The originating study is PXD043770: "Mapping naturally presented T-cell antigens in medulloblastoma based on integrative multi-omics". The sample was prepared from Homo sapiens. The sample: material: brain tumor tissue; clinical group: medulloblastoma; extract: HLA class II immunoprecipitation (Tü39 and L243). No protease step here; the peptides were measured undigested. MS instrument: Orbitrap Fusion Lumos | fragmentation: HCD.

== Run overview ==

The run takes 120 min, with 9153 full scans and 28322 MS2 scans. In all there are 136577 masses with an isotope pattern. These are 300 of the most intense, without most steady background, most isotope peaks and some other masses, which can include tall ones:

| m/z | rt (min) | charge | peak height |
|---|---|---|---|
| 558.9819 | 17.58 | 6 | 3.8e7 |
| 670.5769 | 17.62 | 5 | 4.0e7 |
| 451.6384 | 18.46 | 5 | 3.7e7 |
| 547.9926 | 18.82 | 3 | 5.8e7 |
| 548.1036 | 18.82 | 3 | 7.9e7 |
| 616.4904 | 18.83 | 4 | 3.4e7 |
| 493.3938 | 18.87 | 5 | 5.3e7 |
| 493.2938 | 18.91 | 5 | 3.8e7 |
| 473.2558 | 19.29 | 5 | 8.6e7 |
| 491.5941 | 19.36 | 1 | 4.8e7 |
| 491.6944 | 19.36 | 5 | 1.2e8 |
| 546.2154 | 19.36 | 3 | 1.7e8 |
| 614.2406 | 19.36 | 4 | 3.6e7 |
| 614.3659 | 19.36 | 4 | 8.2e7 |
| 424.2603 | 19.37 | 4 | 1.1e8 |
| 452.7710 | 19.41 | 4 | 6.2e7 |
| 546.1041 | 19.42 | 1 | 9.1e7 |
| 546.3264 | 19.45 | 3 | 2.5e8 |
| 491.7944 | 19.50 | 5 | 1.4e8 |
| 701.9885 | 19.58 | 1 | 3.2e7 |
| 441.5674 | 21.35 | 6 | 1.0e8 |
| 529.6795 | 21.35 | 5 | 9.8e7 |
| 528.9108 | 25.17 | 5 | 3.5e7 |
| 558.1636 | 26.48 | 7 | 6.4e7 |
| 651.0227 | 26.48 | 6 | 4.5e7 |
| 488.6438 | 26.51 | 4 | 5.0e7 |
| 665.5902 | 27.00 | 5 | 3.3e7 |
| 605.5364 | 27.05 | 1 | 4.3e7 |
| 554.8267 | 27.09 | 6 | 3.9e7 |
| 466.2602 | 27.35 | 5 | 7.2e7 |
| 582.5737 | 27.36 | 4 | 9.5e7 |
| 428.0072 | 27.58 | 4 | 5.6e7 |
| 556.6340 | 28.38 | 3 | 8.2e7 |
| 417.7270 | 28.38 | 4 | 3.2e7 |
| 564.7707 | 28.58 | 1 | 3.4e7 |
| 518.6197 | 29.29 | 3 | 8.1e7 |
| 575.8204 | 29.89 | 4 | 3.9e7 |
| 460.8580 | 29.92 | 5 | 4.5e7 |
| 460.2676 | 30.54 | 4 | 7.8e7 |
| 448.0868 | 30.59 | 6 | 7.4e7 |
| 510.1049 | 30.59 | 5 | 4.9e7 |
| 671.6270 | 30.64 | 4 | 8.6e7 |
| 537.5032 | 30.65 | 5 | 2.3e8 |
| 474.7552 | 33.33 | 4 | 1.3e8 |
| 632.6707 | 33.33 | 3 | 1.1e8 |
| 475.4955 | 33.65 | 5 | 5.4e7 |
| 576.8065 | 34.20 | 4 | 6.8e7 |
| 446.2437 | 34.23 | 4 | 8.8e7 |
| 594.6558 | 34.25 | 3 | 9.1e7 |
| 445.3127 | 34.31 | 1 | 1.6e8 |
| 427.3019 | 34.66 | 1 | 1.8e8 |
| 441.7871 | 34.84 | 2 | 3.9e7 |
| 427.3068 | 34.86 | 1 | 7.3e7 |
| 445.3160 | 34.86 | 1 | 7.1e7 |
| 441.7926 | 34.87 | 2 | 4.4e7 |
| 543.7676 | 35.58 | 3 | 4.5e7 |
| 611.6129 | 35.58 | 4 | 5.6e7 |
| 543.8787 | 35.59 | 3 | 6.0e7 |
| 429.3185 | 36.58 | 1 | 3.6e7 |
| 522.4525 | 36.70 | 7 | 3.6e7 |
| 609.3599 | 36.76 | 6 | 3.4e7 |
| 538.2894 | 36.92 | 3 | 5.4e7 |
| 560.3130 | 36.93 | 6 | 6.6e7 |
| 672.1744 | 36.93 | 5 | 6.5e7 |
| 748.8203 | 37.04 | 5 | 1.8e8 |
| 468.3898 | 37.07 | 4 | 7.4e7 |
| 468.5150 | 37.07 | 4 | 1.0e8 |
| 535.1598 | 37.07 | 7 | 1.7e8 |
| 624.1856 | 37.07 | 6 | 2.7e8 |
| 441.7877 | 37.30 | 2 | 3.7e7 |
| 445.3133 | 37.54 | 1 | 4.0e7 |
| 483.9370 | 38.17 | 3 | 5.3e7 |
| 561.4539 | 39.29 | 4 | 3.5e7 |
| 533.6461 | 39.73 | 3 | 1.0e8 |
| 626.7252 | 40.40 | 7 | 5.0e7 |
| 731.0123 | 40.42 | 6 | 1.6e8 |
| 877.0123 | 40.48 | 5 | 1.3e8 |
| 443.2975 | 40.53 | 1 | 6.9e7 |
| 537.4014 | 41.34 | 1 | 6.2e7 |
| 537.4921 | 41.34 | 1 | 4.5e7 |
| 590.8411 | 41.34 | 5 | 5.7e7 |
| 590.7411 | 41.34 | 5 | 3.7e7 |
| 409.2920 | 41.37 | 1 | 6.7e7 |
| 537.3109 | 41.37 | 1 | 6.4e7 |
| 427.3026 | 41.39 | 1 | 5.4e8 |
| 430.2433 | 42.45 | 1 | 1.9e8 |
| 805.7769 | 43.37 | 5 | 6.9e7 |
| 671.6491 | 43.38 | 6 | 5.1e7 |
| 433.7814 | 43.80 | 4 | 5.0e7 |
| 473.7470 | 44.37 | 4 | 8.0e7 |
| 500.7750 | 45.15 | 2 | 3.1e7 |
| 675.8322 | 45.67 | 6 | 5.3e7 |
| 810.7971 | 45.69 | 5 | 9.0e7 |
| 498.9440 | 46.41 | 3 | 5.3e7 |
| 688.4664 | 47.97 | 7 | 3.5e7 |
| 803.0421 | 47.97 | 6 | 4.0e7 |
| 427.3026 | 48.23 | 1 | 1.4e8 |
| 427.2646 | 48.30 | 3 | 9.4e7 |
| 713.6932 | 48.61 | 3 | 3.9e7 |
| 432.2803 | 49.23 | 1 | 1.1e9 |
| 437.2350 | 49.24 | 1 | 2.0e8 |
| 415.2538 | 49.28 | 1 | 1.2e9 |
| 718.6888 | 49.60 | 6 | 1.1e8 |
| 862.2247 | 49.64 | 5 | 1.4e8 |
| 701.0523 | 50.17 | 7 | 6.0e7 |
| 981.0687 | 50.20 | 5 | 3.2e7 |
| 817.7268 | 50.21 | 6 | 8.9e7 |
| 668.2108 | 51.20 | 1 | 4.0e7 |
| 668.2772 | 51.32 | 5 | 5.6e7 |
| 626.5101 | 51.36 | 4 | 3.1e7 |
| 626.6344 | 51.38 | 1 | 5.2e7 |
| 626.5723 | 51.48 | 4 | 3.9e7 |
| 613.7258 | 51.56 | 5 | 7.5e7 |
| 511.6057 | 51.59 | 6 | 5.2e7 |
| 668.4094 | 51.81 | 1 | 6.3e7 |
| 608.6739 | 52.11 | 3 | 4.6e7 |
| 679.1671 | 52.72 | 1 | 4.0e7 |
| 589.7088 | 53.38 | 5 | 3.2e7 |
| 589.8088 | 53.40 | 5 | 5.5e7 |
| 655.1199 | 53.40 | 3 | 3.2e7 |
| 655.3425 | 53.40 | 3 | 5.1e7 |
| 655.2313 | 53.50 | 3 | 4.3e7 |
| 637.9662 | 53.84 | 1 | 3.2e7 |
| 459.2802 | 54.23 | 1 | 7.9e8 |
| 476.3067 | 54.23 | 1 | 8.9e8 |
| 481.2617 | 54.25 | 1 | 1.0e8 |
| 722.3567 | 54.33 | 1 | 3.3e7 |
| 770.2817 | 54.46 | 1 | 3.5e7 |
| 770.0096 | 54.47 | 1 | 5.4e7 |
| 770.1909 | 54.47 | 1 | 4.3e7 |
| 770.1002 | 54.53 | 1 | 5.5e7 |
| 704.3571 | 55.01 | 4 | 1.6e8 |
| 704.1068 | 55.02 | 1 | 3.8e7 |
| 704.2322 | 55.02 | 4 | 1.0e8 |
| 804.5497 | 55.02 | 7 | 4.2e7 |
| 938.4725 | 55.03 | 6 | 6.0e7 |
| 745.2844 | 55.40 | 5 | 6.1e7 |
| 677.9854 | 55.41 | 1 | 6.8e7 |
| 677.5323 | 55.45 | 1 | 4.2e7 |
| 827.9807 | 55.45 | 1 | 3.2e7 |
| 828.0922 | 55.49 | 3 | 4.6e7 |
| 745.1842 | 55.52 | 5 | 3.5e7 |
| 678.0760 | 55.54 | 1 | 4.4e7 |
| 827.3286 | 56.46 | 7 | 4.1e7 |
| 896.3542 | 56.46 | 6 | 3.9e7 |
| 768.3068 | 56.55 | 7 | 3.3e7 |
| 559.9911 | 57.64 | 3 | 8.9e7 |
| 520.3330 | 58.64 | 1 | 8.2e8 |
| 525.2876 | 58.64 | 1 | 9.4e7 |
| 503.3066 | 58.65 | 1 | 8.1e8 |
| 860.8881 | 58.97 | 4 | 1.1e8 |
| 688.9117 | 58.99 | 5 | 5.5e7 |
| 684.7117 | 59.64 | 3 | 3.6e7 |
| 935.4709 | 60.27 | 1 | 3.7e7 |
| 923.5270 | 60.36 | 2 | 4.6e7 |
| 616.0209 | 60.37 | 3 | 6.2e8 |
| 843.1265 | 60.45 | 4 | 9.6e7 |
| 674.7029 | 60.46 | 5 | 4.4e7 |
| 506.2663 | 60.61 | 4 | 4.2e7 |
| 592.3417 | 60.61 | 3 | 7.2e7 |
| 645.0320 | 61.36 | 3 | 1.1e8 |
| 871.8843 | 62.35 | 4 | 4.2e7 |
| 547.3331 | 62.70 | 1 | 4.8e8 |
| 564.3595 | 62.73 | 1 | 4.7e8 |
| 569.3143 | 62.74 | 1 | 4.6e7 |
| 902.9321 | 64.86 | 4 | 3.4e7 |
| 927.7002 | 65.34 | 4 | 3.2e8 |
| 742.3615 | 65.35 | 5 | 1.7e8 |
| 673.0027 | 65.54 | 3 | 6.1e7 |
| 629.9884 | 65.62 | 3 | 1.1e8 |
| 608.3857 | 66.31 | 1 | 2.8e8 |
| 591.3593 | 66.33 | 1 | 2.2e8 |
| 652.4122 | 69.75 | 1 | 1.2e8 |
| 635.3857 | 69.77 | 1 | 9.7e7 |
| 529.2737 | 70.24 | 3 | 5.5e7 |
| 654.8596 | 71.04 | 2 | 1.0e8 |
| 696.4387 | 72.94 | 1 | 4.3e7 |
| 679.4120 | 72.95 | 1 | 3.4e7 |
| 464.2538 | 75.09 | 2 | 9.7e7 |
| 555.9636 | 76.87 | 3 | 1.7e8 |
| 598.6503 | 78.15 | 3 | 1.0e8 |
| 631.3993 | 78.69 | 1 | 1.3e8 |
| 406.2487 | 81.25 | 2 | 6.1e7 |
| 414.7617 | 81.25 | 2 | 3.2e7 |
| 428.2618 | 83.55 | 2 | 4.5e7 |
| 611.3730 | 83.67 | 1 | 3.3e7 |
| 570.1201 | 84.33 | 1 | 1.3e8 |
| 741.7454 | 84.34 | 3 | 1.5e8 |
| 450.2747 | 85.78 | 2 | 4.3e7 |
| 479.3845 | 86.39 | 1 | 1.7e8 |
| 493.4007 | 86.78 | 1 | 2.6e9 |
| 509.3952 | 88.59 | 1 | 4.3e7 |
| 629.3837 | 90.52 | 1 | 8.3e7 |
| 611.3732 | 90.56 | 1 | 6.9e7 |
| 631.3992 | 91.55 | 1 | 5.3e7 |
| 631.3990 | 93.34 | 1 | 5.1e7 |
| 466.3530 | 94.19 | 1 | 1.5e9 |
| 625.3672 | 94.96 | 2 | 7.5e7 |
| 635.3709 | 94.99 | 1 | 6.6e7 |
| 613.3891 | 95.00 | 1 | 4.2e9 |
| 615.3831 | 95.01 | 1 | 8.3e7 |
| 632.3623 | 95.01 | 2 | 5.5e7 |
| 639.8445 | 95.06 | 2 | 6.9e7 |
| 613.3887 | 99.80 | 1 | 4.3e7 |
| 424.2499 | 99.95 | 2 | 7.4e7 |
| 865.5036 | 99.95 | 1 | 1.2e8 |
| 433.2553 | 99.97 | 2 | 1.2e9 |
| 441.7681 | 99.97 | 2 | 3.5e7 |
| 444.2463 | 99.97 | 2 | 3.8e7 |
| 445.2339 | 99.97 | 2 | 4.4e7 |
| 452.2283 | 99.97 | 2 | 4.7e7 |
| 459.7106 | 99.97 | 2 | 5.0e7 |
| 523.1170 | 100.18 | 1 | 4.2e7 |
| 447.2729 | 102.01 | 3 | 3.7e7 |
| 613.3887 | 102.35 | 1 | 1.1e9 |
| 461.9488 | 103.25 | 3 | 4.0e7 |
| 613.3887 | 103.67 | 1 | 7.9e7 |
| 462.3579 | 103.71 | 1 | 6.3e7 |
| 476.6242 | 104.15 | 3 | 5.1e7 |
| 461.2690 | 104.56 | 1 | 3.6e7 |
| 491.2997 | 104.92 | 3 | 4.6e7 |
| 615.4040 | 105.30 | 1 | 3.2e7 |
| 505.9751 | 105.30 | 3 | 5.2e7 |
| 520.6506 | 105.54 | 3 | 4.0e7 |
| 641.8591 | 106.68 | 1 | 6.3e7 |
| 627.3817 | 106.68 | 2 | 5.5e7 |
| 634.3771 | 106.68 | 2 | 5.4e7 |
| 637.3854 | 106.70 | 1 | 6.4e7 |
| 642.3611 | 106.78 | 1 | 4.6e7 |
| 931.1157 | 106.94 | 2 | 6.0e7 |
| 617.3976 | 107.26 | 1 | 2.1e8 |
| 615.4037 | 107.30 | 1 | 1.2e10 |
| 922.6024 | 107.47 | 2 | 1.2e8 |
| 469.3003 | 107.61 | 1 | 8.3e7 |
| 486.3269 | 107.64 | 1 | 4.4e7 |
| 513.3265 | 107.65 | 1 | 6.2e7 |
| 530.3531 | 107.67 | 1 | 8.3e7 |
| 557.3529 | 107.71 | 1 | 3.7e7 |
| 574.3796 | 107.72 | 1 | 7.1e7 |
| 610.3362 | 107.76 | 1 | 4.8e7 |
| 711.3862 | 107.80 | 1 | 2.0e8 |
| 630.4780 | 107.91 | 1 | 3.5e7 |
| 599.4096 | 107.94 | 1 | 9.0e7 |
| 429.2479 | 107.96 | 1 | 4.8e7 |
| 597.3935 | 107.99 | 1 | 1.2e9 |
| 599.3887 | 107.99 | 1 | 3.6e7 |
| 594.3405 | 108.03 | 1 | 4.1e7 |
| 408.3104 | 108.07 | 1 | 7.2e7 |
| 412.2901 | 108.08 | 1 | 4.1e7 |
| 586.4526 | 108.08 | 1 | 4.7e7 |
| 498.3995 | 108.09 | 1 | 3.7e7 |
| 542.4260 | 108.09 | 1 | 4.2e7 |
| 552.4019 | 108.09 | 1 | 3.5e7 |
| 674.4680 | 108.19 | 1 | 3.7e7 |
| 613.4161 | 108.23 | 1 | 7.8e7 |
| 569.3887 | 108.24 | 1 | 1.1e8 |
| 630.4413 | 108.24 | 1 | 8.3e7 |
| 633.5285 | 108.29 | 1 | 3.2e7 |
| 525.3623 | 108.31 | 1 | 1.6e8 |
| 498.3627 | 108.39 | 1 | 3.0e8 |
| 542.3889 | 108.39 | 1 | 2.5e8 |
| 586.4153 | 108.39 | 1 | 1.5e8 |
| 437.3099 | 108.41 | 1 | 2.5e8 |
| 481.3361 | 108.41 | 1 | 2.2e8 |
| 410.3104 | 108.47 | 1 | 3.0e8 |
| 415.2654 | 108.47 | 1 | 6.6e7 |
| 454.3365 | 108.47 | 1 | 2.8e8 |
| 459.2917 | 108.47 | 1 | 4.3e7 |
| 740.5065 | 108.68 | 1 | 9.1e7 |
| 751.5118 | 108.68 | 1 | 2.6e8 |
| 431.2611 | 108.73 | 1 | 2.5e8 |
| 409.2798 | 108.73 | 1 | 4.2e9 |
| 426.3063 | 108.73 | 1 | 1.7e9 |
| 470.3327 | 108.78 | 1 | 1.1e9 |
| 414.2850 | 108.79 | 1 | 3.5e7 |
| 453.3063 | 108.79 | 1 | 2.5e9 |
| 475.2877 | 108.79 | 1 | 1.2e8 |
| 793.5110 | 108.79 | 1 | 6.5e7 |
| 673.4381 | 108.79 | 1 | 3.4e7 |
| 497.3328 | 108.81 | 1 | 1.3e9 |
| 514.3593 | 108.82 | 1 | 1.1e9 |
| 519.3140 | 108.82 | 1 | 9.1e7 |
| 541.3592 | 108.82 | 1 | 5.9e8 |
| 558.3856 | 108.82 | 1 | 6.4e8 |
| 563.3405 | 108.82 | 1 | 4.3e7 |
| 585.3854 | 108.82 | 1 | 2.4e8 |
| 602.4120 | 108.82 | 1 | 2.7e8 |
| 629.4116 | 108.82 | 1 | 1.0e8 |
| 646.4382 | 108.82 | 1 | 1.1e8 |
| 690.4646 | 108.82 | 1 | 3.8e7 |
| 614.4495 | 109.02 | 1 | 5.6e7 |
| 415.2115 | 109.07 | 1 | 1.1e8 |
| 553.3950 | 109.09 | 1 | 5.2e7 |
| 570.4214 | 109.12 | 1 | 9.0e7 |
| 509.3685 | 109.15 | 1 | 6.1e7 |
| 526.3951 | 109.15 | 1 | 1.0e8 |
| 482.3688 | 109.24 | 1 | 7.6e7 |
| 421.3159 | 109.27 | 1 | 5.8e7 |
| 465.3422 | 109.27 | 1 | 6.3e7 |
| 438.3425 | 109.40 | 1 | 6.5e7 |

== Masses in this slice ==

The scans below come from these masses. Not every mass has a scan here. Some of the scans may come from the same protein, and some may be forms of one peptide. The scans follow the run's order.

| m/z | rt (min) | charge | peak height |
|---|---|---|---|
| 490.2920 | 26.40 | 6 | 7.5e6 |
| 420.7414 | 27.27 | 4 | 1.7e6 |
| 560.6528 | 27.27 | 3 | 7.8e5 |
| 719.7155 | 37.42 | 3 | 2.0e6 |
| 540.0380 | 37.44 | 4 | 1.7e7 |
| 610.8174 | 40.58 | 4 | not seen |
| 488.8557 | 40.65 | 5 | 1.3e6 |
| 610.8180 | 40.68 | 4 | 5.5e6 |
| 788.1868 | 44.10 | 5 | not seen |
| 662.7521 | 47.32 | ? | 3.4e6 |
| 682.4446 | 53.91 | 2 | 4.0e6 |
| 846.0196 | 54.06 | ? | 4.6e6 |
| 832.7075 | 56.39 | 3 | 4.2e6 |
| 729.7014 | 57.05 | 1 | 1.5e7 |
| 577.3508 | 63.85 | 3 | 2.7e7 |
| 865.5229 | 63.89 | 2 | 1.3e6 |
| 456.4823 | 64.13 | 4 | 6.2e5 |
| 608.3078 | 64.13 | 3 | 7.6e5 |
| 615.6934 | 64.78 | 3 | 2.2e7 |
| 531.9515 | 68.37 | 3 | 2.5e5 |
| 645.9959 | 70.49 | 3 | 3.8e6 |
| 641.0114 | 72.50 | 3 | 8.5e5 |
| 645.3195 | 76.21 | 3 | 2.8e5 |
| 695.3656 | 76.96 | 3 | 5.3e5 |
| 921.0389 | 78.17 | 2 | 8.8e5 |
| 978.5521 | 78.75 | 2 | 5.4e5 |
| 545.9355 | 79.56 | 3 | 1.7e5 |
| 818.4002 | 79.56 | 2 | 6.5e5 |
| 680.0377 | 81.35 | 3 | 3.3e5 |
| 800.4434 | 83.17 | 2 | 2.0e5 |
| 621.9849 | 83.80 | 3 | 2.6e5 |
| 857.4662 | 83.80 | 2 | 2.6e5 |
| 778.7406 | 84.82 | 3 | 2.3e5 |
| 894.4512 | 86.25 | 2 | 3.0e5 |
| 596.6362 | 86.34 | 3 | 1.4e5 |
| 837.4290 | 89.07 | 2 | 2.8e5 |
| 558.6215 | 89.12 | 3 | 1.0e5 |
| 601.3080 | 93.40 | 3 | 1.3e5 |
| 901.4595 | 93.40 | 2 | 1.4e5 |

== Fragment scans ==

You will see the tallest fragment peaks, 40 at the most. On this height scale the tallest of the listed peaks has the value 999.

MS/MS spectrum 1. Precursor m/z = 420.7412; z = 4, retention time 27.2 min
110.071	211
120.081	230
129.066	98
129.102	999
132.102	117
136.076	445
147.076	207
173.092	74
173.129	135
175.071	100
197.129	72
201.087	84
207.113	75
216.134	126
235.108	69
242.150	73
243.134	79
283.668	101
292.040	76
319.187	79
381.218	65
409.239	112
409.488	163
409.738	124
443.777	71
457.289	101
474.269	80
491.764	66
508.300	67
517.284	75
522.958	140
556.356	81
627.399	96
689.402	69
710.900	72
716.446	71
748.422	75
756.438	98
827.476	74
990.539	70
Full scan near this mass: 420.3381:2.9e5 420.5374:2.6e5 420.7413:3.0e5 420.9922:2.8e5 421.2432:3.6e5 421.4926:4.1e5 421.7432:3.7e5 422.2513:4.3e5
Fragment annotation: y(1) at 132.102, imm Y at 136.076, a(2) at 147.076, b(2) at 175.071, b(4)^2 at 216.134, y(2)-18 at 242.150, y(2)-17 at 243.134, y(8)^2 at 443.777, internal TRAK at 457.289, b(13)^3 at 474.269, y(9)^2 at 508.300, y(12)^2 at 689.402, b(13)^2 at 710.900, y(6) at 716.446
What it could be:
1. SSKKYAEAVTRAKQI (99%)
Protein: Phosphoglycerate kinase 1 (PGK1, P00558)

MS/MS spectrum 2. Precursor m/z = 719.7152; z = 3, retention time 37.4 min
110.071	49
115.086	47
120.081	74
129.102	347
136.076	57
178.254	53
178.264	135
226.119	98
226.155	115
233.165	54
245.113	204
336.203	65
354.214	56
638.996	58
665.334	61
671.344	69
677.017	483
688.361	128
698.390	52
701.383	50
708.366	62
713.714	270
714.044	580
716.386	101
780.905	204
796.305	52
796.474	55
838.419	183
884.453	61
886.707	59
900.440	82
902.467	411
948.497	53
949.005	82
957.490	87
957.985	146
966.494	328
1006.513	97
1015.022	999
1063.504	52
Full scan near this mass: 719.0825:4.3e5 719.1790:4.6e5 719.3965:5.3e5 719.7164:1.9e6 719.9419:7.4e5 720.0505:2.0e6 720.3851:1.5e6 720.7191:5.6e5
Fragment annotation: imm Y at 136.076, internal PQ at 226.119, b(2) at 226.155, y(2) at 245.113, b(3)-18 at 336.203, b(3) at 354.214, y(17)^3 at 677.017, y(6) at 688.361, b(6)-18 at 708.366, parent-18^3 at 713.714, parent-17^3 at 714.044, y(12)^2 at 716.386, y(13)^2 at 780.905, y(14)^2 at 838.419, y(8) at 900.440, y(15)^2 at 902.467, b(16)-17^2 at 948.497, b(16)-17^2 13C at 949.005, y(16)-18^2 at 957.490, y(16)-17^2 at 957.985, y(16)^2 at 966.494, y(17)-17^2 at 1006.513, y(17)^2 at 1015.022, y(9) at 1063.504
What it could be:
1. KPQKDEVLRYPDRSLSPE (99%)
Protein: Microtubule-associated protein 1A (MAP1A, P78559)

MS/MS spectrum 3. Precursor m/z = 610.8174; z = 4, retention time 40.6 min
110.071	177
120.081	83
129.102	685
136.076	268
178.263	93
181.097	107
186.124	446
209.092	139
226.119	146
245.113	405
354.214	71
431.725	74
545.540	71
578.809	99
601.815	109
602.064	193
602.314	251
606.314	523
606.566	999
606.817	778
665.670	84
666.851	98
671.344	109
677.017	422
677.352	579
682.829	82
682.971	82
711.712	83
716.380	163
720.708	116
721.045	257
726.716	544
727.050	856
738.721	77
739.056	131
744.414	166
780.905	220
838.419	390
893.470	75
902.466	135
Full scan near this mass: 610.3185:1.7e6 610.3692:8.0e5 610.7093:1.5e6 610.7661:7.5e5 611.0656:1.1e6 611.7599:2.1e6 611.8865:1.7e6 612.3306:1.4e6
Against scan 2, the neutral mass is about 283.12 Da heavier. The peaks in common include that scan's y(2), y(12)^2, y(13)^2, y(14)^2, y(15)^2 and y(17)^3.
Fragment annotation: imm Y at 136.076, internal GK at 186.124, b(2)-18 at 209.092, internal PQ at 226.119, y(2) at 245.113, internal KPQ at 354.214, b(8)-18^2 at 431.725, parent-18^4 at 606.314, parent-17^4 at 606.566, parent-17^4 13C at 606.817, y(11)^2 at 666.851, y(17)^3 at 677.017, y(17)^3 13C at 677.352, y(12)^2 at 716.380, y(19)^3 at 738.721, y(19)^3 13C at 739.056, y(13)^2 at 780.905, y(14)^2 at 838.419, y(15)-18^2 at 893.470, y(15)^2 at 902.466
What it could be:
1. EPGKPQKDEVLRYPDRSLSPE (90%)
Protein: Microtubule-associated protein 1A (MAP1A, P78559)

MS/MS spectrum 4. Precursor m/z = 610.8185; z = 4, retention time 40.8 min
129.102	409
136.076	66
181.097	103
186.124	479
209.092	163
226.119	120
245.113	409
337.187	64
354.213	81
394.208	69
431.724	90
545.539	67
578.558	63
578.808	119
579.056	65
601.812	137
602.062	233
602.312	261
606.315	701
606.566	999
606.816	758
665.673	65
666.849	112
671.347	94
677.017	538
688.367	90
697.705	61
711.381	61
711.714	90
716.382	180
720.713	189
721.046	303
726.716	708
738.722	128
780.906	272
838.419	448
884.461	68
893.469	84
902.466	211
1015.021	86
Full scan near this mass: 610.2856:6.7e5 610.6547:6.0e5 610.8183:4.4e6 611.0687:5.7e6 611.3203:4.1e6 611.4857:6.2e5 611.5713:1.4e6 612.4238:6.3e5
Same precursor as scan 3 and at about the same time. Shared peaks include scan 3's y(2), y(11)^2, y(12)^2, y(13)^2, y(14)^2, y(15)^2, y(17)^3 and y(19)^3.
Fragment annotation: imm Y at 136.076, internal GK at 186.124, b(2)-18 at 209.092, internal PQ at 226.119, y(2) at 245.113, internal KPQ at 354.213, b(4)-18 at 394.208, b(8)-18^2 at 431.724, y(20)^4 at 578.558, y(20)^4 13C at 578.808, y(20)^4 13C2 at 579.056, parent-18^4 at 606.315, parent-17^4 at 606.566, parent-17^4 13C at 606.816, y(11)^2 at 666.849, y(17)^3 at 677.017, y(6) at 688.367, y(12)^2 at 716.382, y(19)^3 at 738.722, y(13)^2 at 780.906, y(14)^2 at 838.419, y(15)^2 at 902.466, y(17)^2 at 1015.021
What it could be:
1. EPGKPQKDEVLRYPDRSLSPE (90%)
Protein: Microtubule-associated protein 1A (MAP1A, P78559)

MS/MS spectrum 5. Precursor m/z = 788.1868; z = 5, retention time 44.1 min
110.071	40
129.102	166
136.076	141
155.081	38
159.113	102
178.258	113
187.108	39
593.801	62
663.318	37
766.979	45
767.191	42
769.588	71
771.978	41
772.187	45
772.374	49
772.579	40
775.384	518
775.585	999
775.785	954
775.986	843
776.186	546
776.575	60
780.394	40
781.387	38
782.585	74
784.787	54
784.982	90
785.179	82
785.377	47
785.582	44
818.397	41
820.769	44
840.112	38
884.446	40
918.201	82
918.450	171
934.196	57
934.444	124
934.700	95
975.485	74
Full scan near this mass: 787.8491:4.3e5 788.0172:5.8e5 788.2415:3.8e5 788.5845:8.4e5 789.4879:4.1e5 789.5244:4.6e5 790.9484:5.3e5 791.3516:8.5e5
Fragment annotation: none
What it could be: no confident match

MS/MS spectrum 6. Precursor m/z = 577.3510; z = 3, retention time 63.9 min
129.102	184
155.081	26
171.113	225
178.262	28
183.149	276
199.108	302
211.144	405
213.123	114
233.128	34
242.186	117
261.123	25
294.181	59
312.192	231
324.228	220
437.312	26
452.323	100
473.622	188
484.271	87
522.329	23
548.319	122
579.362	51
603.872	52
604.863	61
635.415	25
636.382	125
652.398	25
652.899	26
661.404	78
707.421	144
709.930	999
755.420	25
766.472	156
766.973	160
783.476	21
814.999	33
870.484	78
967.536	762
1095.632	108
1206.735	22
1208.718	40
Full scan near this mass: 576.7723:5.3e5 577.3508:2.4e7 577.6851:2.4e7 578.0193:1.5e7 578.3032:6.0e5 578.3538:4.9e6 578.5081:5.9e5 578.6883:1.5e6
Fragment annotation: internal GP at 155.081, a(2) at 171.113, internal PL-28 at 183.149, b(2) at 199.108, internal PL at 211.144, y(2) at 213.123, internal PY-28 at 233.128, internal IK at 242.186, internal PY at 261.123, b(3)-18 at 294.181, b(3) at 312.192, internal LPL at 324.228, internal LPLI at 437.312, internal PLIK at 452.323, y(13)^3 at 473.622, y(9)^2 at 484.271, b(5) at 522.329, y(10)^2 at 548.319, y(5) at 579.362, y(11)^2 at 604.863, b(6) at 635.415, y(6) at 636.382, y(12)^2 at 661.404, y(7) at 707.421, y(13)^2 at 709.930, y(14)^2 at 766.472, y(14)^2 13C at 766.973, y(15)^2 at 814.999, y(8) at 870.484, y(9) at 967.536, y(10) at 1095.632, y(11) at 1208.718
What it could be:
1. TPLPLIKPYAGPRLPP (99%)
Protein: Transcription initiation factor TFIID subunit 9B (TAF9B, Q9HBM6)

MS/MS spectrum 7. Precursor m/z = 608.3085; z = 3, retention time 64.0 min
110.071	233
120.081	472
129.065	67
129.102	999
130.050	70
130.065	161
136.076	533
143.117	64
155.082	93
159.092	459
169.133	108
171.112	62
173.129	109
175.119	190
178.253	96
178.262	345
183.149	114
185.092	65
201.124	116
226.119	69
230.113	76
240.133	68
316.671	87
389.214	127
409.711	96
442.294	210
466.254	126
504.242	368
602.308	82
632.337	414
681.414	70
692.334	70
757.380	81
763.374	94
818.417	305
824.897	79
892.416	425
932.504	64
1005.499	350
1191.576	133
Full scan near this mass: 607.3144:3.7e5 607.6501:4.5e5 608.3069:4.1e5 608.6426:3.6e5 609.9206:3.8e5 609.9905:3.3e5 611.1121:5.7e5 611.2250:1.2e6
Fragment annotation: imm F at 120.081, internal VA-28 at 143.117, imm W at 159.092, internal VA at 171.112, y(1) at 175.119, y(5)^2 at 316.671, y(3) at 389.214, y(6)^2 at 409.711, y(7)^2 at 466.254, y(4) at 504.242, parent-18^3 at 602.308, y(5) at 632.337, b(6) at 692.334, b(7) at 763.374, y(6) at 818.417, b(14)^2 at 824.897, b(8) at 892.416, b(9) at 1005.499, b(10) at 1191.576
What it could be:
1. SSDRFVAELWKDVDR (99%)
Protein: Myosin-10 (MYH10, P35580)

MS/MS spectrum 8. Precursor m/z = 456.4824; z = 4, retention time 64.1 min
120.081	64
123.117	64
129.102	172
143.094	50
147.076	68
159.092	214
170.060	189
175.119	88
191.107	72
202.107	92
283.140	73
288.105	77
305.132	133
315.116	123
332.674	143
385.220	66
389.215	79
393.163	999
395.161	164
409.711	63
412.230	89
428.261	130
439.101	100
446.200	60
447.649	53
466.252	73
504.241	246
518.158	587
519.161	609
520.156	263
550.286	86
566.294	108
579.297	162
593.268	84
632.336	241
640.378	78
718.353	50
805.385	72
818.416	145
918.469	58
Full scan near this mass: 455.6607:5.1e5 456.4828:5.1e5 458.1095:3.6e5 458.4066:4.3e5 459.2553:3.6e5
The same neutral mass as scan 7, in a different charge state and at about the same time. Shared peaks include that scan's y(1), y(3), y(4), y(5), y(6), y(6)^2 and y(7)^2.
Fragment annotation: imm F at 120.081, a(2) at 147.076, imm W at 159.092, y(1) at 175.119, y(3) at 389.215, y(6)^2 at 409.711, b(4) at 446.200, y(7)^2 at 466.252, y(4) at 504.241, y(13)^3 at 550.286, y(9)^2 at 566.294, y(14)^3 at 579.297, b(5) at 593.268, y(5) at 632.336, y(6) at 818.416
What it could be:
1. SSDRFVAELWKDVDR (99%)
Protein: Myosin-10 (MYH10, P35580)

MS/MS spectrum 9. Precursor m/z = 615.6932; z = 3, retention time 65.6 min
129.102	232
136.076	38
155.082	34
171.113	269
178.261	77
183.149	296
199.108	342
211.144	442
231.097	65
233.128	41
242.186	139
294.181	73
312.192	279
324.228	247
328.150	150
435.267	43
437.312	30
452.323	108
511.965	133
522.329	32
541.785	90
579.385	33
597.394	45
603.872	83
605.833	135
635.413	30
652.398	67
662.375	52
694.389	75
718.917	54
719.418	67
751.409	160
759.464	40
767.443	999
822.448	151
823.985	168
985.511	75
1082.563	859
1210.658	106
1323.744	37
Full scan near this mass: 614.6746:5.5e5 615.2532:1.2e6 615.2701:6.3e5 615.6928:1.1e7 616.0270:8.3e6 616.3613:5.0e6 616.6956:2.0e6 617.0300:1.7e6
Relative to scan 6, the neutral mass is about 115.03 Da heavier. The peaks in common include that scan's b(2), b(3), b(5) and b(6). Moved by the same mass: scan 6's y(2) to 328.150 (y(3) here), y(5) to 694.389 (y(6) here), y(6) to 751.409 (y(7) here), y(7) to 822.448 (y(8) here), y(8) to 985.511 (y(9) here).
Fragment annotation: imm Y at 136.076, internal GP at 155.082, a(2) at 171.113, internal PL-28 at 183.149, b(2) at 199.108, internal PL at 211.144, y(2) at 231.097, internal IK at 242.186, b(3)-18 at 294.181, b(3) at 312.192, internal LPL at 324.228, y(3) at 328.150, internal LPLI at 437.312, internal PLIK at 452.323, y(14)^3 at 511.965, b(5) at 522.329, y(10)^2 at 541.785, y(11)^2 at 605.833, b(6) at 635.413, y(12)^2 at 662.375, y(6) at 694.389, y(13)^2 at 718.917, y(13)^2 13C at 719.418, y(7) at 751.409, b(14)^2 at 759.464, y(14)^2 at 767.443, y(8) at 822.448, y(15)^2 at 823.985, y(9) at 985.511, y(10) at 1082.563, y(11) at 1210.658, y(12) at 1323.744
What it could be:
1. TPLPLIKPYAGPRLPPD (99%)
Protein: Transcription initiation factor TFIID subunit 9B (TAF9B, Q9HBM6)

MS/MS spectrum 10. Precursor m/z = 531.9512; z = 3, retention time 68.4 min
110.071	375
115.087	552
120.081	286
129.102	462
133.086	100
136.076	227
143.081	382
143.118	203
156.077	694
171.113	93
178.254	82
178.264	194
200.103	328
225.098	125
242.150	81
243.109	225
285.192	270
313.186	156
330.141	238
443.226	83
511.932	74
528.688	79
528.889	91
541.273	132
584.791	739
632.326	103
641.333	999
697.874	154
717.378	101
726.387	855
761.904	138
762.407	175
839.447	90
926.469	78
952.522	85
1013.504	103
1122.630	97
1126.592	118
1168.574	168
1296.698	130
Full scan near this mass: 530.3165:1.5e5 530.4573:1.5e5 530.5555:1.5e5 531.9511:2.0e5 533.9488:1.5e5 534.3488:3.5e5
Fragment annotation: imm H at 110.071, a(2) at 115.087, imm F at 120.081, imm Y at 136.076, b(2) at 143.081, internal GL-28 at 143.118, y(1) at 156.077, internal GL at 171.113, b(3) at 200.103, y(2)-18 at 225.098, internal AGL at 242.150, y(2) at 243.109, a(4) at 285.192, b(4) at 313.186, y(3) at 330.141, y(4) at 443.226, y(9)^2 at 541.273, y(10)^2 at 584.791, y(11)-18^2 at 632.326, y(11)^2 at 641.333, y(12)^2 at 697.874, y(13)-18^2 at 717.378, y(13)^2 at 726.387, y(14)^2 at 761.904, y(14)^2 13C at 762.407, y(10) at 1168.574
What it could be:
1. AAGLLSTYRAFLSSH (99%)
Protein: Collagen alpha-1(XV) chain (COL15A1, P39059)

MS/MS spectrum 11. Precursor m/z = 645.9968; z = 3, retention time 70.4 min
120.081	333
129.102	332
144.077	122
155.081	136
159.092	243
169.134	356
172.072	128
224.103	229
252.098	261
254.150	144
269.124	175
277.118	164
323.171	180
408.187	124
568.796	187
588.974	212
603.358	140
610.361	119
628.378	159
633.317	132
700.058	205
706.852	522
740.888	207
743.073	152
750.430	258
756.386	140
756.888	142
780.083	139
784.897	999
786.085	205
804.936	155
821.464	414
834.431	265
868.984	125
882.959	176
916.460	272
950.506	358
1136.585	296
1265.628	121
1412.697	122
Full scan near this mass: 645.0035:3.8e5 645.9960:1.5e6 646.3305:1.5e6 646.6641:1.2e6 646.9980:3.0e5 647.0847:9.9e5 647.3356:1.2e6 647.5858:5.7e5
Fragment annotation: imm F at 120.081, a(2) at 144.077, internal GP at 155.081, imm W at 159.092, b(2) at 172.072, b(3)-17 at 252.098, internal GPV at 254.150, b(3) at 269.124, internal FE at 277.118, b(5)-17 at 408.187, y(10)^2 at 568.796, y(16)^3 at 588.974, y(6) at 603.358, y(11)^2 at 633.317, y(12)^2 at 706.852, y(7) at 750.430, y(13)^2 at 756.386, y(13)^2 13C at 756.888, y(14)^2 at 784.897, y(8) at 821.464, y(15)^2 at 834.431, y(16)^2 at 882.959, y(9) at 950.506, y(10) at 1136.585, y(11) at 1265.628, y(12) at 1412.697
What it could be:
1. NGPVGVFEWEAFARGTKA (99%)
Protein: Phosphoglycerate kinase 1 (PGK1, P00558)

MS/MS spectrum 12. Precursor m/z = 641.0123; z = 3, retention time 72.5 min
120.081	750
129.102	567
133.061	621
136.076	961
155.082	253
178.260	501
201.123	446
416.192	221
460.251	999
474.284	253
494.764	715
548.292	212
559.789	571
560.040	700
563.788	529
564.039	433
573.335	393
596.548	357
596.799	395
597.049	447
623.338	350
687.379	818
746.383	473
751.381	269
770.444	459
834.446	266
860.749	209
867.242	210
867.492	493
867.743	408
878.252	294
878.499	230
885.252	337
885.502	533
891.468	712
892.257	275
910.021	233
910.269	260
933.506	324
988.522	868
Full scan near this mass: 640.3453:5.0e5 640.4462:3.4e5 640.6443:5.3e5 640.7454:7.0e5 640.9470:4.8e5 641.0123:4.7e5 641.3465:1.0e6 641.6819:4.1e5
Fragment annotation: imm F at 120.081, imm Y at 136.076, internal PG at 155.082, a(2) at 201.123, internal PGFN at 416.192, y(4) at 460.251, y(9)^2 at 494.764, y(5) at 573.335, y(6) at 687.379, b(7) at 770.444, y(7) at 834.446, y(8) at 891.468, b(8) at 933.506, y(9) at 988.522
What it could be:
1. DLSKLVNYPGFNISTPR (90%)
Protein: Zinc finger CCHC domain-containing protein 8 (ZCCHC8, Q6NZY4)

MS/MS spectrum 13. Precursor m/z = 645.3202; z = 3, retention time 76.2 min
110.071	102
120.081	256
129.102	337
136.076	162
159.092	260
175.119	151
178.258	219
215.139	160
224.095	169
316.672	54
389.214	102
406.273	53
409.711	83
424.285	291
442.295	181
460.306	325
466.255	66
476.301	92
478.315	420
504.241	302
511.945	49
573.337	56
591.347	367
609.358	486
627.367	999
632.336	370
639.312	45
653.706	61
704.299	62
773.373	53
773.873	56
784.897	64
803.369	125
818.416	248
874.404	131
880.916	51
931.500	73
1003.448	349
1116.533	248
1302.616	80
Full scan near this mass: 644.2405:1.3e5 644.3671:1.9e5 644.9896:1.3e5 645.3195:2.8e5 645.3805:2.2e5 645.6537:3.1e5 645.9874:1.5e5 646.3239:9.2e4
Relative to scan 7, this peptide measures about 111.04 Da heavier. Shared peaks include scan 7's y(1), y(3), y(4), y(5), y(5)^2, y(6), y(6)^2 and y(7)^2. Shifted by that mass: scan 7's b(6) to 803.369 (b(7) here), b(7) to 874.404 (b(8) here), b(8) to 1003.448 (b(9) here), b(9) to 1116.533 (b(10) here), b(10) to 1302.616 (b(11) here).
Fragment annotation: imm F at 120.081, imm W at 159.092, y(1) at 175.119, y(5)^2 at 316.672, y(3) at 389.214, y(6)^2 at 409.711, y(7)^2 at 466.255, y(4) at 504.241, y(5) at 632.336, parent-18^3 at 639.312, b(6) at 704.299, b(13)^2 at 773.373, b(13)^2 13C at 773.873, b(7) at 803.369, y(6) at 818.416, b(8) at 874.404, y(7) at 931.500, b(9) at 1003.448, b(10) at 1116.533, b(11) at 1302.616
What it could be:
1. [Gln->pyro-Glu]-QSSDRFVAELWKDVDR (99%)
Protein: Myosin-10 (MYH10, P35580)

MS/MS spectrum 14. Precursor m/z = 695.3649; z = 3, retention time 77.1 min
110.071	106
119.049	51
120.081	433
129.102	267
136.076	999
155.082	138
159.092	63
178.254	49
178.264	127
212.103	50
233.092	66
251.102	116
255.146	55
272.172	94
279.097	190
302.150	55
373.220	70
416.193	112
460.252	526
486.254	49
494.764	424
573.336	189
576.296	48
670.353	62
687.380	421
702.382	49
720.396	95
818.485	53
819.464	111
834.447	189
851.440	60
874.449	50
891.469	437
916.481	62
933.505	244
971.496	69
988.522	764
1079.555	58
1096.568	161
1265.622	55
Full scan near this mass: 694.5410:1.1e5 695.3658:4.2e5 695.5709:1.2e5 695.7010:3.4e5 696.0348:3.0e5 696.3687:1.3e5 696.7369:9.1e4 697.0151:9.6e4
Relative to scan 12, the neutral mass is about 163.06 Da heavier. The peaks in common include that scan's y(4), y(5), y(6), y(7), y(8), y(9) and y(9)^2. Moved by the same mass: scan 12's b(7) to 933.505 (b(8) here), b(8) to 1096.568 (b(9) here).
Fragment annotation: imm F at 120.081, imm Y at 136.076, internal PG at 155.082, a(2) at 251.102, y(2)-17 at 255.146, y(2) at 272.172, b(2) at 279.097, internal PGF at 302.150, y(3) at 373.220, internal PGFN at 416.193, y(4) at 460.252, y(9)-17^2 at 486.254, y(9)^2 at 494.764, y(5) at 573.336, y(10)^2 at 576.296, y(6)-17 at 670.353, y(6) at 687.380, b(6)-18 at 702.382, b(6) at 720.396, b(7) at 819.464, y(7) at 834.447, y(8)-17 at 874.449, y(8) at 891.469, b(8)-17 at 916.481, b(8) at 933.505, y(9)-17 at 971.496, y(9) at 988.522, b(9) at 1096.568, y(11) at 1265.622
What it could be:
1. YDLSKLVNYPGFNISTPR (99%)
Protein: Zinc finger CCHC domain-containing protein 8 (ZCCHC8, Q6NZY4)

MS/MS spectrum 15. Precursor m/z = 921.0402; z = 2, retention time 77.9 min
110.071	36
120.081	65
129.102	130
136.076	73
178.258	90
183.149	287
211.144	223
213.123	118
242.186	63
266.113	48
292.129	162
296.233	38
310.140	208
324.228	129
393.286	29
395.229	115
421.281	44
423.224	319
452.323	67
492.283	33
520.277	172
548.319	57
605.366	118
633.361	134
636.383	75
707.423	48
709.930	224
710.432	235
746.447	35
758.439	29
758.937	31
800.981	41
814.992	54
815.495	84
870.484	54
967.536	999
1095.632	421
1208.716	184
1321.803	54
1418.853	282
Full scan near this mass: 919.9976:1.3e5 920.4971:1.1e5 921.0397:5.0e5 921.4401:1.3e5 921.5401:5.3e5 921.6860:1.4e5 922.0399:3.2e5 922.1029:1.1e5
Compared with scan 6, this peptide measures about 111.03 Da heavier. The peaks in common include scan 6's y(6), y(7), y(8), y(9), y(10), y(10)^2, y(11) and y(13)^2. Moved by the same mass: scan 6's b(2) to 310.140 (b(3) here), b(3) to 423.224 (b(4) here), b(5) to 633.361 (b(6) here), b(6) to 746.447 (b(7) here).
Fragment annotation: imm Y at 136.076, internal PL-28 at 183.149, internal PL at 211.144, y(2) at 213.123, internal IK at 242.186, b(3)-18 at 292.129, b(3) at 310.140, internal LPL at 324.228, a(4) at 395.229, internal PLPL at 421.281, b(4) at 423.224, internal PLIK at 452.323, a(5) at 492.283, b(5) at 520.277, y(10)^2 at 548.319, a(6) at 605.366, b(6) at 633.361, y(6) at 636.383, y(7) at 707.423, y(13)^2 at 709.930, y(13)^2 13C at 710.432, b(7) at 746.447, b(14)^2 at 758.439, b(14)^2 13C at 758.937, y(8) at 870.484, y(9) at 967.536, y(10) at 1095.632, y(11) at 1208.716, y(12) at 1321.803, y(13) at 1418.853
What it could be:
1. [Gln->pyro-Glu]-QTPLPLIKPYAGPRLPP (99%)
Protein: Transcription initiation factor TFIID subunit 9B (TAF9B, Q9HBM6)

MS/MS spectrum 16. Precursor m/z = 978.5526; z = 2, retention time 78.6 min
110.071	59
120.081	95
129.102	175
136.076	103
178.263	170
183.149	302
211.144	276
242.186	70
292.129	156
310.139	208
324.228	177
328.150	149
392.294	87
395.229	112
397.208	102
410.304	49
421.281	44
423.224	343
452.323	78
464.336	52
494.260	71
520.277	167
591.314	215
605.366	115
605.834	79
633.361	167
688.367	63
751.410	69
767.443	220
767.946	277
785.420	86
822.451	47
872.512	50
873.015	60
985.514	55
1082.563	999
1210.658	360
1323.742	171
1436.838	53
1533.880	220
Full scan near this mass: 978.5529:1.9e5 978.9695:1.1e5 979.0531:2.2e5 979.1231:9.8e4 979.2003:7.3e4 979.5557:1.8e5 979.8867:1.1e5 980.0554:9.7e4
Against scan 15, the neutral mass is about 115.02 Da heavier. Shared peaks include that scan's b(3), b(4), b(5) and b(6). Moved by the same mass: scan 15's y(2) to 328.150 (y(3) here), y(6) to 751.410 (y(7) here), y(7) to 822.451 (y(8) here), y(8) to 985.514 (y(9) here), y(9) to 1082.563 (y(10) here).
Fragment annotation: imm Y at 136.076, internal PL-28 at 183.149, internal PL at 211.144, internal IK at 242.186, b(3)-18 at 292.129, b(3) at 310.139, internal LPL at 324.228, y(3) at 328.150, a(4) at 395.229, internal PLPL at 421.281, b(4) at 423.224, internal PLIK at 452.323, b(5) at 520.277, a(6) at 605.366, y(11)^2 at 605.834, b(6) at 633.361, y(7) at 751.410, y(14)^2 at 767.443, y(14)^2 13C at 767.946, y(8) at 822.451, y(16)^2 at 872.512, y(16)^2 13C at 873.015, y(9) at 985.514, y(10) at 1082.563, y(11) at 1210.658, y(12) at 1323.742, y(13) at 1436.838, y(14) at 1533.880
What it could be:
1. [Gln->pyro-Glu]-QTPLPLIKPYAGPRLPPD (99%)
Protein: Transcription initiation factor TFIID subunit 9B (TAF9B, Q9HBM6)

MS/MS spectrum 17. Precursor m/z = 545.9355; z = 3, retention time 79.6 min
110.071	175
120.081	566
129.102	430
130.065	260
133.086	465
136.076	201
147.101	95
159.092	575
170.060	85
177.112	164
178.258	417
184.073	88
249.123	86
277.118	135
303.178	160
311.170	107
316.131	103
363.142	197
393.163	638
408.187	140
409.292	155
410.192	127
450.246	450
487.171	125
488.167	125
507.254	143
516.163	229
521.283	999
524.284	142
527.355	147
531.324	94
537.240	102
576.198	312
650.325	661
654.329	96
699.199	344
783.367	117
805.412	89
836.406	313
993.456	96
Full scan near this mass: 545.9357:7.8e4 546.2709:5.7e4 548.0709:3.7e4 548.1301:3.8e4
Against scan 11, this peptide measures about 300.18 Da lighter. Shifted by that mass: scan 11's y(6) to 303.178 (y(3) here), y(7) to 450.246 (y(4) here), y(8) to 521.283 (y(5) here), y(9) to 650.325 (y(6) here), y(10) to 836.406 (y(7) here).
Fragment annotation: imm F at 120.081, imm W at 159.092, internal FE-28 at 249.123, internal FE at 277.118, y(3) at 303.178, internal GPVG at 311.170, internal EW at 316.131, b(5)-17 at 408.187, y(7)-17^2 at 410.192, y(4) at 450.246, b(6)-17 at 507.254, y(5) at 521.283, b(6) at 524.284, y(6) at 650.325, b(7)-17 at 654.329, b(8)-17 at 783.367, y(7) at 836.406
What it could be:
1. NGPVGVFEWEAFARG (90%)
Protein: Phosphoglycerate kinase 1 (PGK1, P00558)

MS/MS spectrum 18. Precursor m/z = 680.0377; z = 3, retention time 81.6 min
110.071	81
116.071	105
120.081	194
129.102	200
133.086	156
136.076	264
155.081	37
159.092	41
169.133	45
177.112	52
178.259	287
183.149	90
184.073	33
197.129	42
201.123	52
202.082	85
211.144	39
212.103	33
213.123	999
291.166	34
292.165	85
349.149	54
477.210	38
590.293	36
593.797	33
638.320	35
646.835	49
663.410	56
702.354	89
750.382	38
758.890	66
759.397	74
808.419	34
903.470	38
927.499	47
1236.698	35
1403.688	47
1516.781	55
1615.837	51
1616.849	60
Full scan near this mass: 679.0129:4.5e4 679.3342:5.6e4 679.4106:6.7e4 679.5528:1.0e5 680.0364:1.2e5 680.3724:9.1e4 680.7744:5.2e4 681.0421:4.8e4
Fragment annotation: y(1) at 116.071, imm F at 120.081, internal VP-28 at 169.133, internal PL-28 at 183.149, b(2)-18 at 184.073, internal VP at 197.129, internal IS at 201.123, b(2) at 202.082, internal PL at 211.144, y(2) at 213.123, b(3) at 349.149, b(4) at 477.210, b(5) at 590.293, b(10)-18^2 at 593.797, b(11)^2 at 638.320, b(12)^2 at 702.354, b(13)-17^2 at 750.382, b(13)^2 at 758.890, b(13)^2 13C at 759.397, b(14)^2 at 808.419, b(12) at 1403.688, b(13) at 1516.781, b(14) at 1615.837, b(14) 13C at 1616.849
What it could be:
1. SNFQLEEISRAQLVPLPP (99%)
Protein: Alpha-2-HS-glycoprotein (AHSG, P02765)

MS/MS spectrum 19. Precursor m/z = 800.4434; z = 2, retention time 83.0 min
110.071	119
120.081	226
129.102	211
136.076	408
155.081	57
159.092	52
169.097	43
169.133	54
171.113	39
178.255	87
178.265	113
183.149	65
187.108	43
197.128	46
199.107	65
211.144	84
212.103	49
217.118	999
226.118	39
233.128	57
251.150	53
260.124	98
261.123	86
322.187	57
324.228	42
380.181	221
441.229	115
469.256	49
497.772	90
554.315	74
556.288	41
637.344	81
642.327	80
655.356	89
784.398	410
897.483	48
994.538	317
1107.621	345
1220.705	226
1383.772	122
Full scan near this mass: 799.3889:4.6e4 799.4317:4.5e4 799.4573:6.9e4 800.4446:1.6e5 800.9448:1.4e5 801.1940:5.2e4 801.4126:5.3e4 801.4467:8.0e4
Fragment annotation: imm H at 110.071, imm F at 120.081, imm Y at 136.076, internal SV-18 at 169.097, internal PL-28 at 183.149, internal SV at 187.108, y(2)-18 at 199.107, internal PL at 211.144, y(2) at 217.118, internal YP-28 at 233.128, b(2) at 251.150, internal YP at 261.123, b(3) at 322.187, internal PLL at 324.228, y(3) at 380.181, b(8)^2 at 441.229, b(4) at 469.256, b(9)^2 at 497.772, b(10)^2 at 554.315, b(5) at 556.288, b(6)-18 at 637.344, b(6) at 655.356, b(7) at 784.398, b(9) at 994.538, b(10) at 1107.621, b(11) at 1220.705, b(12) at 1383.772
What it could be:
1. LHAFSVEPLLIYPT (99%)
Protein: Procollagen galactosyltransferase 1 (COLGALT1, Q8NBJ5)

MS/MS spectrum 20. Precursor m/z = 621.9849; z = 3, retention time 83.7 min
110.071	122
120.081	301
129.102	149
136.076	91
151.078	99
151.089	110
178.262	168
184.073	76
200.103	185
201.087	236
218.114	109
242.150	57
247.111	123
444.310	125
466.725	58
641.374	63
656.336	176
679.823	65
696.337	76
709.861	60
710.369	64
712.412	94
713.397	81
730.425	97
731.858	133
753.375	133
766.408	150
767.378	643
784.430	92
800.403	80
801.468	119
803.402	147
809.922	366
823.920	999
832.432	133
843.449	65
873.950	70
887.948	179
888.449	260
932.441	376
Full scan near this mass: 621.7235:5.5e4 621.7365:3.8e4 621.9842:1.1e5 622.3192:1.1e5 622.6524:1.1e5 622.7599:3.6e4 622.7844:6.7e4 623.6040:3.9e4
Fragment annotation: imm F at 120.081, y(2)-18 at 200.103, y(2)-17 at 201.087, y(2) at 218.114, internal LQ at 242.150, b(8)^2 at 466.725, b(6) at 656.336, b(12)^2 at 696.337, y(13)-18^2 at 709.861, y(13)-18^2 13C at 710.369, y(7)-18 at 712.412, y(7)-17 at 713.397, y(7) at 730.425, b(13)^2 at 731.858, b(14)^2 at 767.378, y(8)-17 at 784.430, y(8) at 801.468, b(7) at 803.402, b(15)^2 at 823.920, b(16)^2 at 887.948, b(16)^2 13C at 888.449, b(8) at 932.441
What it could be:
1. DGVREVFEMATRAALQA (99%)
Protein: Transforming protein RhoA (RHOA, P61586)

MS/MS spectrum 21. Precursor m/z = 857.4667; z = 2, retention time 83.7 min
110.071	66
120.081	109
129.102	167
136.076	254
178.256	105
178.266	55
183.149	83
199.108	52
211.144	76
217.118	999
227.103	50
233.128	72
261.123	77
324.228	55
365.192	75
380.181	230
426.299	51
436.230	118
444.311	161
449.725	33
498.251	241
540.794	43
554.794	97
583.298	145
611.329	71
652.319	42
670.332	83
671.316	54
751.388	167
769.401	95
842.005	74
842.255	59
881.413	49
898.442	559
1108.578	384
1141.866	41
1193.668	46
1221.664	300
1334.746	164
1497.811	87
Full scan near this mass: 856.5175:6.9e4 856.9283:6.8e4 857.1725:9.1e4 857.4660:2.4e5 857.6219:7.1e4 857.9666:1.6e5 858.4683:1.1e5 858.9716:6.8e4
Against scan 19, the neutral mass is about 114.05 Da heavier. Shared peaks include scan 19's y(2) and y(3). Moved by the same mass: scan 19's b(2) to 365.192 (b(3) here), b(3) to 436.230 (b(4) here), b(4) to 583.298 (b(5) here), b(5) to 670.332 (b(6) here), b(6) to 769.401 (b(7) here).
Fragment annotation: imm H at 110.071, imm F at 120.081, imm Y at 136.076, internal PL-28 at 183.149, y(2)-18 at 199.108, internal PL at 211.144, y(2) at 217.118, internal EP at 227.103, internal YP-28 at 233.128, internal YP at 261.123, internal PLL at 324.228, b(3) at 365.192, y(3) at 380.181, b(4) at 436.230, b(8)^2 at 449.725, b(9)^2 at 498.251, b(10)^2 at 554.794, b(5) at 583.298, b(11)^2 at 611.329, b(6)-18 at 652.319, b(6) at 670.332, b(7)-18 at 751.388, b(7) at 769.401, b(8)-17 at 881.413, b(8) at 898.442, b(10) at 1108.578, a(11) at 1193.668, b(11) at 1221.664, b(12) at 1334.746, b(13) at 1497.811
What it could be:
1. NLHAFSVEPLLIYPT (99%)
Protein: Procollagen galactosyltransferase 1 (COLGALT1, Q8NBJ5)

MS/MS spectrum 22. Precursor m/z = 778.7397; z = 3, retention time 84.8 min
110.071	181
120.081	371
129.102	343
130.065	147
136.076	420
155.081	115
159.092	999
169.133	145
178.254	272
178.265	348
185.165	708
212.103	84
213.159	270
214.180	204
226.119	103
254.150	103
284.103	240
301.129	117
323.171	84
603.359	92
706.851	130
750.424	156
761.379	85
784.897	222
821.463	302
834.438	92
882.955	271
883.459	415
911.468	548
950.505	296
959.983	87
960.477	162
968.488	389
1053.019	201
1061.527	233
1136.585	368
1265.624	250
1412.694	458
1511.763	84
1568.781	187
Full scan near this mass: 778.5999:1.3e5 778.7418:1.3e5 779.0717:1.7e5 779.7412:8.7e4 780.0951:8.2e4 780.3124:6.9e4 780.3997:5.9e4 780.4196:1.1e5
Against scan 11, this peptide measures about 398.23 Da heavier. Shared peaks include that scan's y(8), y(9), y(10), y(11), y(12), y(12)^2, y(14)^2 and y(16)^2.
Fragment annotation: imm F at 120.081, internal GP at 155.081, imm W at 159.092, a(2) at 185.165, b(2) at 213.159, internal GPV at 254.150, internal WN at 301.129, y(6) at 603.359, y(12)^2 at 706.851, y(7) at 750.424, y(14)^2 at 784.897, y(8) at 821.463, y(16)^2 at 882.955, y(16)^2 13C at 883.459, y(17)^2 at 911.468, y(9) at 950.505, y(18)-17^2 at 959.983, y(18)-17^2 13C at 960.477, y(18)^2 at 968.488, y(19)-17^2 at 1053.019, y(19)^2 at 1061.527, y(10) at 1136.585, y(11) at 1265.624, y(12) at 1412.694, y(13) at 1511.763, y(14) at 1568.781
What it could be:
1. IVWNGPVGVFEWEAFARGTKA (99%)
Protein: Phosphoglycerate kinase 1 (PGK1, P00558)

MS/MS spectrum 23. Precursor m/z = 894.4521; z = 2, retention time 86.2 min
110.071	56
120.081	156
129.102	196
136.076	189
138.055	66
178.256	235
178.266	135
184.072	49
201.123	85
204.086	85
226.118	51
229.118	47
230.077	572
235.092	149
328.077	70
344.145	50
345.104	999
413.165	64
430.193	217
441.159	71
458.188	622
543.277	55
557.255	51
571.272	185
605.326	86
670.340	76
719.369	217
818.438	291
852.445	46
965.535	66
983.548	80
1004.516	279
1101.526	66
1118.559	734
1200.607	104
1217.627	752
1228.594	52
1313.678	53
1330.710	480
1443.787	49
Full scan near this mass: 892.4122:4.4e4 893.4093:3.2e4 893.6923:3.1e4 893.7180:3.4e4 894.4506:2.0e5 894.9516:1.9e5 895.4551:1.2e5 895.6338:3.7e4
Fragment annotation: internal LS at 201.123, internal DI at 229.118, b(2) at 230.077, y(2) at 235.092, b(3)-17 at 328.077, internal DDI at 344.145, b(3) at 345.104, a(4) at 430.193, b(4)-17 at 441.159, b(4) at 458.188, a(5) at 543.277, b(5) at 571.272, y(5) at 605.326, b(6) at 670.340, y(6) at 719.369, y(7) at 818.438, y(8) at 1004.516, y(9)-17 at 1101.526, y(9) at 1118.559, y(10)-17 at 1200.607, y(10) at 1217.627, y(11)-17 at 1313.678, y(11) at 1330.710, y(12) at 1443.787
What it could be:
1. NDDIIVNWVNRTLSE (99%)
Protein: Plastin-3 (PLS3, P13797)

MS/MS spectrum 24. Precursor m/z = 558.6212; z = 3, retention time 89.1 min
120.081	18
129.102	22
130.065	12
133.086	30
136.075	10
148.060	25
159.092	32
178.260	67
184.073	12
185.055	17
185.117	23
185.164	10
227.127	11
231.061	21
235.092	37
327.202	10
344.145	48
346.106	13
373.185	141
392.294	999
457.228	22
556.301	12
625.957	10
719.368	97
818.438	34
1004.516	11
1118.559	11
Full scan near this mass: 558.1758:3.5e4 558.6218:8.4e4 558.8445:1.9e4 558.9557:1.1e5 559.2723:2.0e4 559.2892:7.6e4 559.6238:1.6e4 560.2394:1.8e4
Compared with scan 23, this peptide measures about 114.05 Da lighter. Shared peaks include that scan's y(2), y(6), y(7), y(8) and y(9). Moved by the same mass: that scan's b(3) to 231.061 (b(2) here), b(4) to 344.145 (b(3) here), b(5) to 457.228 (b(4) here), b(6) to 556.301 (b(5) here).
Fragment annotation: y(1) at 148.060, imm W at 159.092, b(2) at 231.061, y(2) at 235.092, b(3) at 344.145, b(4) at 457.228, b(5) at 556.301, y(6) at 719.368, y(7) at 818.438, y(8) at 1004.516, y(9) at 1118.559
What it could be:
1. DDIIVNWVNRTLSE (99%)
Protein: Plastin-3 (PLS3, P13797)

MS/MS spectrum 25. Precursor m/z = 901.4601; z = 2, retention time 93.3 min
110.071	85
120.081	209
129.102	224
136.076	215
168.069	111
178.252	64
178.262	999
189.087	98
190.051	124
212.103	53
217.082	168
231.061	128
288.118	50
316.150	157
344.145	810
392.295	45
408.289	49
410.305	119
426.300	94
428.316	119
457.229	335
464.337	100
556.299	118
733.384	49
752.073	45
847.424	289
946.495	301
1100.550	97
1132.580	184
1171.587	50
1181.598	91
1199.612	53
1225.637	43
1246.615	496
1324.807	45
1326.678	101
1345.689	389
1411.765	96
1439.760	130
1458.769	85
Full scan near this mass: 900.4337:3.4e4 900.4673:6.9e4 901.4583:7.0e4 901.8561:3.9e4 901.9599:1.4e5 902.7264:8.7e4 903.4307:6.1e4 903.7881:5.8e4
Against scan 24, the neutral mass is about 128.06 Da heavier. Recurring here: scan 24's b(2), b(3), b(4) and b(5). Moved by the same mass: that scan's y(6) to 847.424 (y(8) here), y(7) to 946.495 (y(9) here), y(8) to 1132.580 (y(10) here), y(9) to 1246.615 (y(11) here).
Fragment annotation: internal SE-28 at 189.087, internal SE at 217.082, b(2) at 231.061, internal SEA at 288.118, a(3) at 316.150, b(3) at 344.145, b(4) at 457.229, b(5) at 556.299, y(7) at 733.384, y(8) at 847.424, y(9) at 946.495, y(10) at 1132.580, b(10) at 1225.637, y(11) at 1246.615, b(11) at 1326.678, y(12) at 1345.689, a(12) at 1411.765, b(12) at 1439.760, y(13) at 1458.769
What it could be:
1. DDIIVNWVNRTLSEAG (99%)
Protein: Plastin-3 (PLS3, P13797)

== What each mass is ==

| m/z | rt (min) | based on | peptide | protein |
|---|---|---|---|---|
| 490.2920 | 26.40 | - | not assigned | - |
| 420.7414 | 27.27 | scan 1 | SSKKYAEAVTRAKQI | PGK1 |
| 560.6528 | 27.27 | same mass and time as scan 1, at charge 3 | SSKKYAEAVTRAKQI | PGK1 |
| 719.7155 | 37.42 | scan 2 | KPQKDEVLRYPDRSLSPE | MAP1A |
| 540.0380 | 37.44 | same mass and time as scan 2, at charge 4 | KPQKDEVLRYPDRSLSPE | MAP1A |
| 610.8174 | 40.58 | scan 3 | EPGKPQKDEVLRYPDRSLSPE | MAP1A |
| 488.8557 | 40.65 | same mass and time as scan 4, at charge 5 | EPGKPQKDEVLRYPDRSLSPE | MAP1A |
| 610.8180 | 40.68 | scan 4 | EPGKPQKDEVLRYPDRSLSPE | MAP1A |
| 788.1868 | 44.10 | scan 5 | not assigned | - |
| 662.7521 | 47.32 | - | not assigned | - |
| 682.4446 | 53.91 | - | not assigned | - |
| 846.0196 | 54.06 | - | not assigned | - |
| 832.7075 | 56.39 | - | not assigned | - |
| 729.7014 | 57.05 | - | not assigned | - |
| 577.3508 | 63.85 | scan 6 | TPLPLIKPYAGPRLPP | TAF9B |
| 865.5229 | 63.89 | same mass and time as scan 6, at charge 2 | TPLPLIKPYAGPRLPP | TAF9B |
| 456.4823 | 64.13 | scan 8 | SSDRFVAELWKDVDR | MYH10 |
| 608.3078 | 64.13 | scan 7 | SSDRFVAELWKDVDR | MYH10 |
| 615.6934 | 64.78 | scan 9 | TPLPLIKPYAGPRLPPD | TAF9B |
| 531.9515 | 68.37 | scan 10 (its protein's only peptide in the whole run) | AAGLLSTYRAFLSSH | COL15A1 (rests on one peptide) |
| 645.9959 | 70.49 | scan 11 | NGPVGVFEWEAFARGTKA | PGK1 |
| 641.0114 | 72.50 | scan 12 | DLSKLVNYPGFNISTPR | ZCCHC8 |
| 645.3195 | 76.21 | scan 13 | [Gln->pyro-Glu]-QSSDRFVAELWKDVDR | MYH10 |
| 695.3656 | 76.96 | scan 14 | YDLSKLVNYPGFNISTPR | ZCCHC8 |
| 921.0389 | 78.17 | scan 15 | [Gln->pyro-Glu]-QTPLPLIKPYAGPRLPP | TAF9B |
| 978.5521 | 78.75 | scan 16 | [Gln->pyro-Glu]-QTPLPLIKPYAGPRLPPD | TAF9B |
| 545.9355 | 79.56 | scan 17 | NGPVGVFEWEAFARG | PGK1 |
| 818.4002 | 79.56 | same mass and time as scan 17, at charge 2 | NGPVGVFEWEAFARG | PGK1 |
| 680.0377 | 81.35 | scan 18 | SNFQLEEISRAQLVPLPP | AHSG |
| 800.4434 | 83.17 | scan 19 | LHAFSVEPLLIYPT | COLGALT1 |
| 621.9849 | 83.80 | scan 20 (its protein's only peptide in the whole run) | DGVREVFEMATRAALQA | RHOA (rests on one peptide) |
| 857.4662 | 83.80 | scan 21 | NLHAFSVEPLLIYPT | COLGALT1 |
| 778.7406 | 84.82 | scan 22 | IVWNGPVGVFEWEAFARGTKA | PGK1 |
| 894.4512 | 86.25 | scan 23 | NDDIIVNWVNRTLSE | PLS3 |
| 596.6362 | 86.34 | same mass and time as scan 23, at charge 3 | NDDIIVNWVNRTLSE | PLS3 |
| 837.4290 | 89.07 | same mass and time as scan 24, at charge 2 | DDIIVNWVNRTLSE | PLS3 |
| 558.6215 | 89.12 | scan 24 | DDIIVNWVNRTLSE | PLS3 |
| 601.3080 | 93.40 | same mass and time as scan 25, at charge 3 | DDIIVNWVNRTLSEAG | PLS3 |
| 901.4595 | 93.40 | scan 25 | DDIIVNWVNRTLSEAG | PLS3 |

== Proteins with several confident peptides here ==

- Scans 1, 11, 17 and 22: 4 peptides of Phosphoglycerate kinase 1 (PGK1, P00558). These scans cover residues 320-354 of its 417 residues.
- Scans 2, 3 and 4: 2 peptides of Microtubule-associated protein 1A (MAP1A, P78559). These scans cover residues 1128-1148 of its 2803 residues.
- Scans 6, 9, 15 and 16: 4 peptides of Transcription initiation factor TFIID subunit 9B (TAF9B, Q9HBM6). These scans cover residues 101-118 of its 251 residues.
- Scans 7, 8 and 13: 2 peptides of Myosin-10 (MYH10, P35580). These scans cover residues 609-624 of its 1976 residues.
- Scans 12 and 14: 2 peptides of Zinc finger CCHC domain-containing protein 8 (ZCCHC8, Q6NZY4). These scans cover residues 359-376 of its 707 residues.
- Scans 19 and 21: 2 peptides of Procollagen galactosyltransferase 1 (COLGALT1, Q8NBJ5). These scans cover residues 545-559 of its 622 residues.
- Scans 23, 24 and 25: 3 peptides of Plastin-3 (PLS3, P13797). These scans cover residues 520-536 of its 630 residues.